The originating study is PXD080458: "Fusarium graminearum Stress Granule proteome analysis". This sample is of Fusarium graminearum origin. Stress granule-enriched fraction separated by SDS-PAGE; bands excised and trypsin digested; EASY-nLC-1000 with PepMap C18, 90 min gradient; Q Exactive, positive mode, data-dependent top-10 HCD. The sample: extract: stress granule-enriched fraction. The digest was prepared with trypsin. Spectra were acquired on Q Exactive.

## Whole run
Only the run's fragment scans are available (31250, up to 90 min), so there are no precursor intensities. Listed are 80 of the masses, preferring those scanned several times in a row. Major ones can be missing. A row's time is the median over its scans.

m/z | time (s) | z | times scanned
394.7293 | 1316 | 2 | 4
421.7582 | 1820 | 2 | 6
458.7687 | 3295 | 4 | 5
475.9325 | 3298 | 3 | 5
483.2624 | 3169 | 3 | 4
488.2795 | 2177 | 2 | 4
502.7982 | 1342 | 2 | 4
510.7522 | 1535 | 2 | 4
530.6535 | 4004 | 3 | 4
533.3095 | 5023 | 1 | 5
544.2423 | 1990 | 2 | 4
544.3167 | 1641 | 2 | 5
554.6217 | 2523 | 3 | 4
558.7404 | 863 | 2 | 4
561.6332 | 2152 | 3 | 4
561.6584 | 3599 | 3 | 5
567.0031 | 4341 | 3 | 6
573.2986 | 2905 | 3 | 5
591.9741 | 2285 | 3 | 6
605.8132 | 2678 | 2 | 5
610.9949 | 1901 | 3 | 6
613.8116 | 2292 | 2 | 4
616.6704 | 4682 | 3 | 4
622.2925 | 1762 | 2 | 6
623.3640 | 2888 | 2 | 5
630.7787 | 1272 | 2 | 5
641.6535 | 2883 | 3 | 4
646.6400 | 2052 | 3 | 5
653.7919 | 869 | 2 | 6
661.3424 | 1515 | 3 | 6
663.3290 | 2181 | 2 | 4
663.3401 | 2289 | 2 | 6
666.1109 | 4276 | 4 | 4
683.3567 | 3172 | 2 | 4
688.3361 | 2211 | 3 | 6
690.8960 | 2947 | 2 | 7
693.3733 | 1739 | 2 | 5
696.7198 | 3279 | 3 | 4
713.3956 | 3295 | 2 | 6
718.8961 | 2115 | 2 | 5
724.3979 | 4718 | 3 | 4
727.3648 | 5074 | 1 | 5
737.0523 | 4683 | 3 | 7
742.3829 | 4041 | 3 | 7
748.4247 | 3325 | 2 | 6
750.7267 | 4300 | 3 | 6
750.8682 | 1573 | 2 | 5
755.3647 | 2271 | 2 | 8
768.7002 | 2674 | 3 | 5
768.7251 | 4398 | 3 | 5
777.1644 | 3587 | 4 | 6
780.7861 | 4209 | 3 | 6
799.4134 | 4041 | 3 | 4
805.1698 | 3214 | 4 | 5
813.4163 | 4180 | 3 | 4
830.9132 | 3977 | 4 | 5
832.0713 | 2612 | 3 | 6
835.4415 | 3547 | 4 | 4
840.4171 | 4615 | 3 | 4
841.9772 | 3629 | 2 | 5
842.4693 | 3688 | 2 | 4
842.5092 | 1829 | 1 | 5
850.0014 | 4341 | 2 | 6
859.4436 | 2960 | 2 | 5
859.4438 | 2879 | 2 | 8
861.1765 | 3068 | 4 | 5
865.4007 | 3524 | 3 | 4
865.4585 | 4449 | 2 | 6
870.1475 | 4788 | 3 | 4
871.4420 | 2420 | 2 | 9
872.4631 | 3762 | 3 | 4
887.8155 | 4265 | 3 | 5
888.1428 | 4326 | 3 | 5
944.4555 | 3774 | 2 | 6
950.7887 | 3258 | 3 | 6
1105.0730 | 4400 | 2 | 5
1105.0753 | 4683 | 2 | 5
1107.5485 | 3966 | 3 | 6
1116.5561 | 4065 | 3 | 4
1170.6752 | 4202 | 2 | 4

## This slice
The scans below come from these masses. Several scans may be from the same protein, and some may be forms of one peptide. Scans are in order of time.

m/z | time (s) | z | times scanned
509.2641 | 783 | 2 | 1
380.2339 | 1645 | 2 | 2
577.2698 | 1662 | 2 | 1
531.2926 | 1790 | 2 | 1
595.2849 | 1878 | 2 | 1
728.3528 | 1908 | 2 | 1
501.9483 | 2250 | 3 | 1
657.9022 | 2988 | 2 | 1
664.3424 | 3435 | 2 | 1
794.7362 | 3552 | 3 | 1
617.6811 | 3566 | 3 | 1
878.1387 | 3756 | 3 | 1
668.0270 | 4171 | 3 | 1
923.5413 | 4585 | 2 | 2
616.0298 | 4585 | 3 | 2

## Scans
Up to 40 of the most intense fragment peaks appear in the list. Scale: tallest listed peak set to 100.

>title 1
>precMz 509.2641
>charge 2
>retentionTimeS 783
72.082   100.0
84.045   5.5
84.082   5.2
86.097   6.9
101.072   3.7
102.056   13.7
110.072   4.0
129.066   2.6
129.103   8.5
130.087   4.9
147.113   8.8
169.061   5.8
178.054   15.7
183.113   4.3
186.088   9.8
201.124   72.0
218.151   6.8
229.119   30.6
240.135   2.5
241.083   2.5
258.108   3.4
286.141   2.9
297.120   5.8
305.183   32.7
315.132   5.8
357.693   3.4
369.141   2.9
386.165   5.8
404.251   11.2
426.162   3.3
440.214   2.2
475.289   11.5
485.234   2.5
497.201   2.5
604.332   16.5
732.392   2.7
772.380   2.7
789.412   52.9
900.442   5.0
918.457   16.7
What it could be:
- VEGQEAVSAK: secure, 99%
Source protein: phosphoserine transaminase (FUG_LOCUS337034, A0A4E9DZ82, Gibberella zeae)
Ions assigned:
mz,ion
72.08,Imm-V
201.12,a2
789.41,y8
305.18,y3
229.12,b2
918.46,y9
604.33,y6
102.06,Imm-E
475.29,y5
404.25,y4
186.09,internal-GQ
147.11,y1
129.10,y1-18
218.15,y2
297.12,internal-EGQ-18
315.13,internal-EGQ
386.17,internal-GQEA
84.05,Imm-E-18
84.08,Imm-K-17
900.44,y9-18
130.09,y1-17
101.07,Imm-Q
357.69,y7-18(2+)
258.11,internal-QE
286.14,b3
732.39,y7
772.38,y8-17

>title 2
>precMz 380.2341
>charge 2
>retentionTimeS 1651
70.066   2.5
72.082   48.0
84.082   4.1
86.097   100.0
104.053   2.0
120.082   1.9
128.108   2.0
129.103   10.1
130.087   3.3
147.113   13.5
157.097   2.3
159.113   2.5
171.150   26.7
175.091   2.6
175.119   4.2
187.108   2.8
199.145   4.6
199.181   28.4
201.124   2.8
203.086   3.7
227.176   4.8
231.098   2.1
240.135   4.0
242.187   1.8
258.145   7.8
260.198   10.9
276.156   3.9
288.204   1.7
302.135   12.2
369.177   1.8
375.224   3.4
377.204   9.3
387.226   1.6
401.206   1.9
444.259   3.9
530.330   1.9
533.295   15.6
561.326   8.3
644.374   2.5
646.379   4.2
What it could be:
- LLGVTEK: favoured, 80%
- VVSVDIK: outside chance, 15%
Source protein: Eukaryotic translation initiation factor 3 subunit I (TIF34, A0A2H3FFC3, Gibberella zeae), if the peptide is right
Ions assigned, assuming the first:
mz,ion
86.10,Imm-L/I
72.08,Imm-V
199.18,a2
533.30,y5
147.11,y1
129.10,y1-18
377.20,y3
258.15,y2-18
227.18,b2
646.38,y6
84.08,Imm-K-17
276.16,y2
130.09,y1-17
201.12,internal-VT
157.10,internal-GV
231.10,internal-TE

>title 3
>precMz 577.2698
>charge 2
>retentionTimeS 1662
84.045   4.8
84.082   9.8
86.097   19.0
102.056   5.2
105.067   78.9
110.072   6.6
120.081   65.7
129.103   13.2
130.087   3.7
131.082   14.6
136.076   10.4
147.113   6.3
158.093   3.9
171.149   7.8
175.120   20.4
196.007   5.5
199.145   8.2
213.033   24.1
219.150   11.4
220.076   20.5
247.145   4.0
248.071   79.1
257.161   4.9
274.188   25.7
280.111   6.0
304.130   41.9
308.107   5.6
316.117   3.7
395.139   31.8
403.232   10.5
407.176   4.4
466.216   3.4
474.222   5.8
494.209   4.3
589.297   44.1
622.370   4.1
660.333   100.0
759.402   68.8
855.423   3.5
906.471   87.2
What it could be:
- SC[Carbamidomethyl]FVAGEEVR: secure, 99%
Source protein: Pyridoxamine 5'-phosphate oxidase N-terminal domain-containing protein (FUG_LOCUS55287, A0A2H3FNP2, Gibberella zeae)
Ions assigned:
mz,ion
660.33,y6
906.47,y8
248.07,b2
759.40,y7
120.08,Imm-F
589.30,y5
395.14,b3
274.19,y2
220.08,a2
175.12,y1
219.15,internal-FV-28
403.23,y3
280.11,internal-C[Carbamidomethyl]F-28
308.11,internal-C[Carbamidomethyl]F
102.06,Imm-E
257.16,y2-17
84.05,Imm-E-18
407.18,internal-C[Carbamidomethyl]FV
494.21,b4
247.15,internal-FV
158.09,y1-17
316.12,internal-GEE
466.22,a4

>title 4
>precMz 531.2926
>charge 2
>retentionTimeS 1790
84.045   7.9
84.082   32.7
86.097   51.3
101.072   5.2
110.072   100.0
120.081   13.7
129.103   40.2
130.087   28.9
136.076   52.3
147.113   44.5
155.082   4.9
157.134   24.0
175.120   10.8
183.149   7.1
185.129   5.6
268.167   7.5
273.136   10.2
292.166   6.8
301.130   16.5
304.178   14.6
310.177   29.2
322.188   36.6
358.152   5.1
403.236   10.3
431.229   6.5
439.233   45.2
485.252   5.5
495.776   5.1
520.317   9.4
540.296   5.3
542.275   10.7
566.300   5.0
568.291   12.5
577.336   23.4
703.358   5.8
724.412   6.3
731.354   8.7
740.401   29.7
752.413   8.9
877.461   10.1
What it could be:
- ALHYGPLYK: secure, 99%
Source protein: Fatty acid hydroxylase domain-containing protein (FUG_LOCUS350167, A0A2H3FIM0, Gibberella zeae)
Ions assigned:
mz,ion
110.07,Imm-H
136.08,Imm-Y
86.10,Imm-L/I
439.23,y7(2+)
147.11,y1
129.10,y1-18
322.19,b3
84.08,Imm-K-17
740.40,y6
310.18,y2
130.09,y1-17
157.13,a2
577.34,y5
301.13,internal-HY
304.18,b3-18
542.28,b5
273.14,internal-HY-28
877.46,y7
520.32,y4
752.41,b7
268.17,internal-GPL
292.17,y2-18
431.23,internal-YGPL
724.41,a7
185.13,b2
485.25,b4
358.15,internal-HYG
495.78,y8(2+)
155.08,internal-GP

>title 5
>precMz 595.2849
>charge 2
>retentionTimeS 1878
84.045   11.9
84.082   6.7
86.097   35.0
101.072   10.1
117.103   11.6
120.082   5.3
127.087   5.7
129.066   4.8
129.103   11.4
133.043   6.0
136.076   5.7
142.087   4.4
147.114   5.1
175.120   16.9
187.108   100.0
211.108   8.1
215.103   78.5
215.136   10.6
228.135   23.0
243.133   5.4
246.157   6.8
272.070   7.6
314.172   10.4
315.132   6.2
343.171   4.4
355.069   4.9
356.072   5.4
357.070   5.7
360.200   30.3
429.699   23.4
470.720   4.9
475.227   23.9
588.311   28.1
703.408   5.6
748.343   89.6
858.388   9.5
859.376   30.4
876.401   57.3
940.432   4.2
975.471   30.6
What it could be:
- DVVQC[Carbamidomethyl]LDNAR: secure, 99%
Source protein: Pyridoxamine 5'-phosphate oxidase N-terminal domain-containing protein (FUG_LOCUS55287, A0A2H3FNP2, Gibberella zeae)
Ions assigned:
mz,ion
187.11,a2
748.34,y6
215.10,b2
876.40,y7
86.10,Imm-L/I
975.47,y8
859.38,y7-17
360.20,y3
588.31,y5
475.23,y4
429.70,y7-18(2+)
228.14,internal-VQ
175.12,y1
84.05,Imm-Q-17
314.17,b3
101.07,Imm-Q
858.39,y7-18
246.16,y2
133.04,Imm-C(cam)
343.17,y3-17

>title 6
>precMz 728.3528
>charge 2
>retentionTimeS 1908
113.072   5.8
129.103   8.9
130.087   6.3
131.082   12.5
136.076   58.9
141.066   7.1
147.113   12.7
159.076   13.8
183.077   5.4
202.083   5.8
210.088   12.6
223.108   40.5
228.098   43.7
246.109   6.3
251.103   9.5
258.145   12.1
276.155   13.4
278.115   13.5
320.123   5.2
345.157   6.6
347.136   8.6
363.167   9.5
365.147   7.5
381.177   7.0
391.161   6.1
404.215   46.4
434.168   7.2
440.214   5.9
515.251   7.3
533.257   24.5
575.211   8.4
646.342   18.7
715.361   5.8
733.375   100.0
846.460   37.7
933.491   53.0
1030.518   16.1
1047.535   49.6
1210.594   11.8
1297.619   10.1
What it could be:
- ASSYNSISLEGAEK: secure, 99%
Source protein: phosphoserine transaminase (FUG_LOCUS337034, A0A4E9DZ82, Gibberella zeae)
Ions assigned:
mz,ion
733.38,y7
136.08,Imm-Y
933.49,y9
1047.54,y10
404.22,y4
228.10,b3-18
223.11,internal-SY-28
846.46,y8
533.26,y5
646.34,y6
159.08,b2
278.12,internal-YN
276.16,y2
147.11,y1
131.08,a2
258.15,y2-18
1210.59,y11
1297.62,y12
251.10,internal-SY
129.10,y1-18
347.14,internal-SYN-18
365.15,internal-SYN
515.25,y5-18
141.07,b2-18
246.11,b3
130.09,y1-17
391.16,b4-18
202.08,internal-NS
715.36,y7-18

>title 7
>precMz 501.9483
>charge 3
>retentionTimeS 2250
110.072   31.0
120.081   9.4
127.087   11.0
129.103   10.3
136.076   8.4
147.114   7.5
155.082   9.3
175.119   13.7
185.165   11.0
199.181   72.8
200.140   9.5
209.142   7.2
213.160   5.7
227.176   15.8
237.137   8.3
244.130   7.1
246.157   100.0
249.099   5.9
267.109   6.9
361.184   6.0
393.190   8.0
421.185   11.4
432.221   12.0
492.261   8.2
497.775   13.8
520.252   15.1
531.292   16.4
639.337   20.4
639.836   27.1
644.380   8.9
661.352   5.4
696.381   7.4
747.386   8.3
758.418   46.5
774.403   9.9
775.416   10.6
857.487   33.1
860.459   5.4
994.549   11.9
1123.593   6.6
What it could be:
- LLGPEHVNIVADAR: secure, 99%
Source protein: phosphoserine transaminase (FUG_LOCUS337034, A0A4E9DZ82, Gibberella zeae)
Ions assigned:
mz,ion
246.16,y2
199.18,a2
758.42,y7
857.49,y8
110.07,Imm-H
639.84,y12(2+) M+1
639.34,y12(2+)
531.29,y5
227.18,b2
497.78,y9(2+)
175.12,y1
432.22,y4
994.55,y9
421.19,internal-GPEH
185.17,internal-IV-28
127.09,internal-GP-28
155.08,internal-GP
644.38,y6
237.14,internal-HV
209.14,internal-HV-28
267.11,internal-EH
1123.59,y10
361.18,y3
249.10,internal-EH-18
213.16,internal-IV
860.46,b8

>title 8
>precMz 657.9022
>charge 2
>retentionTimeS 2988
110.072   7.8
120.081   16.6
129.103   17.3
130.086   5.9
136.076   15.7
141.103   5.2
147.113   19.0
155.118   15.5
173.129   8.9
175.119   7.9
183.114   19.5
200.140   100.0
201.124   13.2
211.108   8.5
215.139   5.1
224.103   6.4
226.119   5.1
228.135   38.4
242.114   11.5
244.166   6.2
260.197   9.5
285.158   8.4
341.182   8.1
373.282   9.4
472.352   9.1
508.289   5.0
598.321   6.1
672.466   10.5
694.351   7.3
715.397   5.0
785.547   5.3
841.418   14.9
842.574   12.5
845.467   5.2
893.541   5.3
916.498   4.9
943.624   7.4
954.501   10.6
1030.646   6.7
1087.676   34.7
What it could be:
- NLGSTGITVVIIK: secure, 99%
Source protein: phosphoserine transaminase (FUG_LOCUS337034, A0A4E9DZ82, Gibberella zeae)
Ions assigned:
mz,ion
200.14,a2
228.14,b2
1087.68,y11
183.11,internal-TV-18
147.11,y1
129.10,y1-18
201.12,internal-TV
842.57,y8
672.47,y6
260.20,y2
373.28,y3
472.35,y4
173.13,internal-TV-28
211.11,b2-17
285.16,b3
943.62,y9
1030.65,y10
130.09,y1-17
785.55,y7
215.14,internal-IT
Probably mixed in: GTTVLFGEYGLR/2 at m/z 656.85, with y1 175.12, y4 508.29, y6 694.35, y7 841.42, y8 954.50

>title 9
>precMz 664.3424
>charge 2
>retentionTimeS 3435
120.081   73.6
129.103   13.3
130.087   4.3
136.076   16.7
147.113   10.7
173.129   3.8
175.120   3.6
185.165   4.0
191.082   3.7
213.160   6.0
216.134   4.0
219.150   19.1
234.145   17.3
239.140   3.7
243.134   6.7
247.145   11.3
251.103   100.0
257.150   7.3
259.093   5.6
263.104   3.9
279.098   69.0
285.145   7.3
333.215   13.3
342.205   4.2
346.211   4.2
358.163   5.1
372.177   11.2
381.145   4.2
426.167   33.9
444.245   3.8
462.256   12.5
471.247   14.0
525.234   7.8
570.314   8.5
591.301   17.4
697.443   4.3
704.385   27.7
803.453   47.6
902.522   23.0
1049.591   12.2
What it could be:
- DYFVVLEEVSK: secure, 99%
Source protein: Fatty acid hydroxylase domain-containing protein (FUG_LOCUS350167, A0A2H3FIM0, Gibberella zeae)
Ions assigned:
mz,ion
251.10,a2
120.08,Imm-F
279.10,b2
803.45,y7
426.17,b3
704.39,y6
902.52,y8
219.15,internal-FV-28
591.30,y5
234.15,y2
136.08,Imm-Y
471.25,internal-VLEE
129.10,y1-18
333.22,y3
462.26,y4
1049.59,y9
247.15,internal-FV
372.18,internal-LEE
147.11,y1
525.23,b4
243.13,internal-LE
213.16,internal-VL
259.09,internal-EE
358.16,internal-EEV
130.09,y1-17
346.21,internal-FVV
342.21,internal-VLE
216.13,y2-18
185.17,internal-VL-28
444.25,y4-18

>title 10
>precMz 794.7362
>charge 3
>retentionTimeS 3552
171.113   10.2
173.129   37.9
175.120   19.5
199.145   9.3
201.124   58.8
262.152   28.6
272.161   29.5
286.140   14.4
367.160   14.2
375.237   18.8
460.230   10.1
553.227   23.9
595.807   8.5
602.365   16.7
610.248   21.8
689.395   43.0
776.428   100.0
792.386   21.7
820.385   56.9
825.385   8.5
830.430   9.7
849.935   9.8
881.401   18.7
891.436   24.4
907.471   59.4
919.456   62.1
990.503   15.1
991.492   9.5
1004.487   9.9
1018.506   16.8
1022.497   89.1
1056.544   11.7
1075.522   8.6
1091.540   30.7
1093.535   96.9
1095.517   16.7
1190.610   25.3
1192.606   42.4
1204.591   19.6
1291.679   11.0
What it could be:
- SLAPGPDGEGPIVVADMSSNILSR: secure, 99%
Source protein: phosphoserine transaminase (FUG_LOCUS337034, A0A4E9DZ82, Gibberella zeae)
Ions assigned:
mz,ion
776.43,y7
1093.54,y10
1022.50,y9
907.47,y8
201.12,b2
689.40,y6
1192.61,y11
173.13,a2
1091.54,b12
272.16,b3
262.15,y2
1190.61,b13
553.23,internal-PGPDGE
175.12,y1
375.24,y3
881.40,b10
602.37,y5
286.14,internal-VAD
367.16,internal-PGPD
1291.68,y12
171.11,internal-VA
1004.49,y9-18
199.15,internal-VV
1075.52,y10-18

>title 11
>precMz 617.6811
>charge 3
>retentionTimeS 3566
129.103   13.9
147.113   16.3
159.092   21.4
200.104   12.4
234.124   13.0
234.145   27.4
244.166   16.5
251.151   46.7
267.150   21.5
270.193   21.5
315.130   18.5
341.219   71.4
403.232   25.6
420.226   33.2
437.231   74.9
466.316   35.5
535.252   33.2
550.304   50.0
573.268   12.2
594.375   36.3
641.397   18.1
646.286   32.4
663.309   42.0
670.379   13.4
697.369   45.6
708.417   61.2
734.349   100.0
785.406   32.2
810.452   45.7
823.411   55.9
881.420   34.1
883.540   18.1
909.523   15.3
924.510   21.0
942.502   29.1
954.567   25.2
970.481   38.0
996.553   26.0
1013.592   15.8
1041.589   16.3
What it could be:
- RIPVQNFSVIFFGAQK: secure, 99%
Source protein: phosphoserine transaminase (FUG_LOCUS337034, A0A4E9DZ82, Gibberella zeae)
Ions assigned:
mz,ion
708.42,b6
550.30,y5
810.45,y7
697.37,y6
594.38,b5
466.32,b4
996.55,y9
403.23,y4
270.19,b2
924.51,b8-18
147.11,y1
1041.59,b9
1013.59,a9
909.52,y8
129.10,y1-18
Probably mixed in: IHWITGDFFAQDWSK/3 at m/z 617.63, with y2 234.15, b2 251.15, y3 420.23, b3 437.23, y4 535.25, y5 663.31, y6 734.35, b7 823.41, y7 881.42, b8 970.48

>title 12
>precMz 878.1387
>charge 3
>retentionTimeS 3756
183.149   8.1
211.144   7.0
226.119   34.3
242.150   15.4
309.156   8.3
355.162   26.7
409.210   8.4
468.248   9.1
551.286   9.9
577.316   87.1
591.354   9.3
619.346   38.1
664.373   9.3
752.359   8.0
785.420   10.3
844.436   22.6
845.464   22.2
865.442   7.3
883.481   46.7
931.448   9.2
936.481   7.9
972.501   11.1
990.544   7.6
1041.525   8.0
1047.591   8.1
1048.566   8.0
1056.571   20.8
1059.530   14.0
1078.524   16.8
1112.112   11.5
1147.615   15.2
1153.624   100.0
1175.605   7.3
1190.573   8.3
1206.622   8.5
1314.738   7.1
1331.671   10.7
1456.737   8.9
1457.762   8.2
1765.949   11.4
What it could be: none found

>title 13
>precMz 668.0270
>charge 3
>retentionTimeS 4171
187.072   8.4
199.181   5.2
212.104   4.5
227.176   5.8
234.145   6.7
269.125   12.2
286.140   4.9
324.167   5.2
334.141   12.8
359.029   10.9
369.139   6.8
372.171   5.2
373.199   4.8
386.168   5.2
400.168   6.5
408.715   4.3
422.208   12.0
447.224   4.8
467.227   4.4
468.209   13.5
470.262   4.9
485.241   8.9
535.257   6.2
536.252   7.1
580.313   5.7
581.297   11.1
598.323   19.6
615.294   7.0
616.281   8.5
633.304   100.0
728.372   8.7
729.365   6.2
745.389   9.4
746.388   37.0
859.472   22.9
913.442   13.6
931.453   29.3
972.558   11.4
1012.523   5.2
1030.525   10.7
What it could be:
- QAGEVLFADVLLLPNGMSK: secure, 99%
Source protein: Chromosome 4, complete genome (FGRAMPH1_01T26155, A0A1C3YLE5, Gibberella zeae)
Ions assigned:
mz,ion
633.30,y6
746.39,y7
931.45,b9
859.47,y8
598.32,b6
913.44,b9-18
468.21,b5-17
334.14,internal-FAD
269.13,internal-PNG
422.21,y4
972.56,y9
581.30,b6-17
1030.53,b10
745.39,b7
485.24,b5
616.28,y6-17
187.07,internal-GE
536.25,y5
615.29,y6-18
369.14,b4-17
234.15,y2
400.17,internal-PNGM
729.37,y7-17
227.18,internal-LL
580.31,b6-18
199.18,internal-LL-28
386.17,b4
286.14,internal-GEV
447.22,internal-LFAD
212.10,internal-PN
467.23,b5-18

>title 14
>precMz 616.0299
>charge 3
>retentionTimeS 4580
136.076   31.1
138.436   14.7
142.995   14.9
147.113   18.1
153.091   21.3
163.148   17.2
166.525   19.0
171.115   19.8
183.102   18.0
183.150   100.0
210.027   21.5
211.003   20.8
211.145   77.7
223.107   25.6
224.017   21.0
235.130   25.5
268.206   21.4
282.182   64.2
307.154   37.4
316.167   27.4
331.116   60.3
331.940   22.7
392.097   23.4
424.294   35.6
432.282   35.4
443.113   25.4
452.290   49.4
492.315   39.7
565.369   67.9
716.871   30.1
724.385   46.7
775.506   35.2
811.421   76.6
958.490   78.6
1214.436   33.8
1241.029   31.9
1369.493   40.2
What it could be:
- LGLPIAPIIFSYETIAK: secure, 99%
Source protein: phosphoserine transaminase (FUG_LOCUS337034, A0A4E9DZ82, Gibberella zeae)
Ions assigned:
mz,ion
958.49,y8
811.42,y7
565.37,b6
282.18,internal-PIA
724.39,y6
492.32,internal-PIAPI
432.28,y4
775.51,b8
136.08,Imm-Y
171.12,b2
147.11,y1

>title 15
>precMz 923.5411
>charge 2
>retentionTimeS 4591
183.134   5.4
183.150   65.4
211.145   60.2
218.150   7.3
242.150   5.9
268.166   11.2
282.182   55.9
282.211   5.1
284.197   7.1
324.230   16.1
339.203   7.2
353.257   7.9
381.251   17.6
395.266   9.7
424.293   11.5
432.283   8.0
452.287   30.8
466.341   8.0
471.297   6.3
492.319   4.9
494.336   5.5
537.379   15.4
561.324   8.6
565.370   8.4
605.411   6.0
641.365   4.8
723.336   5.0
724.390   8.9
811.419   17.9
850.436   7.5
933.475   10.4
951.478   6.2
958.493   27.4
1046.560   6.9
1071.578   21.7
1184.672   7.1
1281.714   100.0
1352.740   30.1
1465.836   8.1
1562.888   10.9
Same neutral mass as scan 14, at another charge and at about the same time. Recurring here: that scan's b6, y4, y6, y7 and y8.
What it could be:
- LGLPIAPIIFSYETIAK: secure, 99%
Source protein: phosphoserine transaminase (FUG_LOCUS337034, A0A4E9DZ82, Gibberella zeae)
Ions assigned:
mz,ion
1281.71,y11
183.15,internal-LP-28
211.15,internal-LP
282.18,internal-PIA
1352.74,y12
958.49,y8
1071.58,y9
811.42,y7
381.25,b4
324.23,internal-LPI
537.38,a6
268.17,internal-GLP
1562.89,y14
395.27,internal-LPIA
724.39,y6
561.32,y5
565.37,b6
1465.84,y13
432.28,y4
466.34,a5
353.26,a4
218.15,y2
284.20,b3
1184.67,y10
471.30,internal-PIIF
494.34,b5
492.32,internal-PIAPI
641.37,y11(2+)

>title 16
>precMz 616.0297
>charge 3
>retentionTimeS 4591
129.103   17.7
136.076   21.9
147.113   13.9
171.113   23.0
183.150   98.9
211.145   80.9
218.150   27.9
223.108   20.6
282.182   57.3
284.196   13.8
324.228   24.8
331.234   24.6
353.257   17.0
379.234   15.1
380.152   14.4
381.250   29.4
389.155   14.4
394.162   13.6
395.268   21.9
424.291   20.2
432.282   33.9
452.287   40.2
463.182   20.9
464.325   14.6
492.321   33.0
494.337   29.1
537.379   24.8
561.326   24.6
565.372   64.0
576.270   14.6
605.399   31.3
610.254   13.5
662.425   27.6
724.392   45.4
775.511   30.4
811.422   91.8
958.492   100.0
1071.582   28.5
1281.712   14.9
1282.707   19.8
Same neutral mass as scan 15, in a different charge state and at about the same time. The peaks in common include that scan's y2, y4, y5, y6, y7, y8, y9 and y11.
What it could be:
- LGLPIAPIIFSYETIAK: secure, 99%
Source protein: phosphoserine transaminase (FUG_LOCUS337034, A0A4E9DZ82, Gibberella zeae)
Ions assigned:
mz,ion
958.49,y8
183.15,internal-LP-28
811.42,y7
211.15,internal-LP
565.37,b6
282.18,internal-PIA
724.39,y6
432.28,y4
492.32,internal-PIAPI
775.51,b8
381.25,b4
494.34,b5
1071.58,y9
218.15,y2
662.43,b7
324.23,internal-LPI
537.38,a6
331.23,y3
561.33,y5
171.11,b2
136.08,Imm-Y
395.27,internal-LPIA
1282.71,y11 M+1
129.10,y1-18
353.26,a4
379.23,internal-PIAP
1281.71,y11
147.11,y1
284.20,b3
394.16,internal-YET

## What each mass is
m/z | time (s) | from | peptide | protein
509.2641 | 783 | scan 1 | VEGQEAVSAK | phosphoserine transaminase (A0A4E9DZ82)
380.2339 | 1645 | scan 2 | LLGVTEK (uncertain) | TIF34, if the peptide is right
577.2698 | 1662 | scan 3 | SC[Carbamidomethyl]FVAGEEVR | Pyridoxamine 5'-phosphate oxidase N-terminal domain-containing protein (A0A2H3FNP2)
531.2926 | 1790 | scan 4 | ALHYGPLYK | Fatty acid hydroxylase domain-containing protein (A0A2H3FIM0)
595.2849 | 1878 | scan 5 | DVVQC[Carbamidomethyl]LDNAR | Pyridoxamine 5'-phosphate oxidase N-terminal domain-containing protein (A0A2H3FNP2)
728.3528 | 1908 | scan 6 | ASSYNSISLEGAEK | phosphoserine transaminase (A0A4E9DZ82)
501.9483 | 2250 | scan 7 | LLGPEHVNIVADAR | phosphoserine transaminase (A0A4E9DZ82)
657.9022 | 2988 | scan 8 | NLGSTGITVVIIK | phosphoserine transaminase (A0A4E9DZ82)
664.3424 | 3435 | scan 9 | DYFVVLEEVSK | Fatty acid hydroxylase domain-containing protein (A0A2H3FIM0)
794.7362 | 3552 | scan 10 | SLAPGPDGEGPIVVADMSSNILSR | phosphoserine transaminase (A0A4E9DZ82)
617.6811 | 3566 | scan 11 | RIPVQNFSVIFFGAQK | phosphoserine transaminase (A0A4E9DZ82)
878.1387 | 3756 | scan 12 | no label | -
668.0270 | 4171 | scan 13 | QAGEVLFADVLLLPNGMSK | Chromosome 4, complete genome (A0A1C3YLE5)
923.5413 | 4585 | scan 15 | LGLPIAPIIFSYETIAK | phosphoserine transaminase (A0A4E9DZ82)
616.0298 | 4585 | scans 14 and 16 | LGLPIAPIIFSYETIAK | phosphoserine transaminase (A0A4E9DZ82)

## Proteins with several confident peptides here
- Scans 1, 6, 7, 8, 10, 11, 14, 15 and 16: 7 peptides of phosphoserine transaminase (FUG_LOCUS337034, A0A4E9DZ82, Gibberella zeae). These scans cover residues 148-161, 205-257, 276-292, 322-331 and 401-414 of its 946 residues.
- Scans 3 and 5: 2 peptides of Pyridoxamine 5'-phosphate oxidase N-terminal domain-containing protein (FUG_LOCUS55287, A0A2H3FNP2, Gibberella zeae). These scans cover residues 26-35 and 187-196 of its 229 residues.
- Scans 4 and 9: 2 peptides of Fatty acid hydroxylase domain-containing protein (FUG_LOCUS350167, A0A2H3FIM0, Gibberella zeae). These scans cover residues 17-27 and 161-169 of its 305 residues.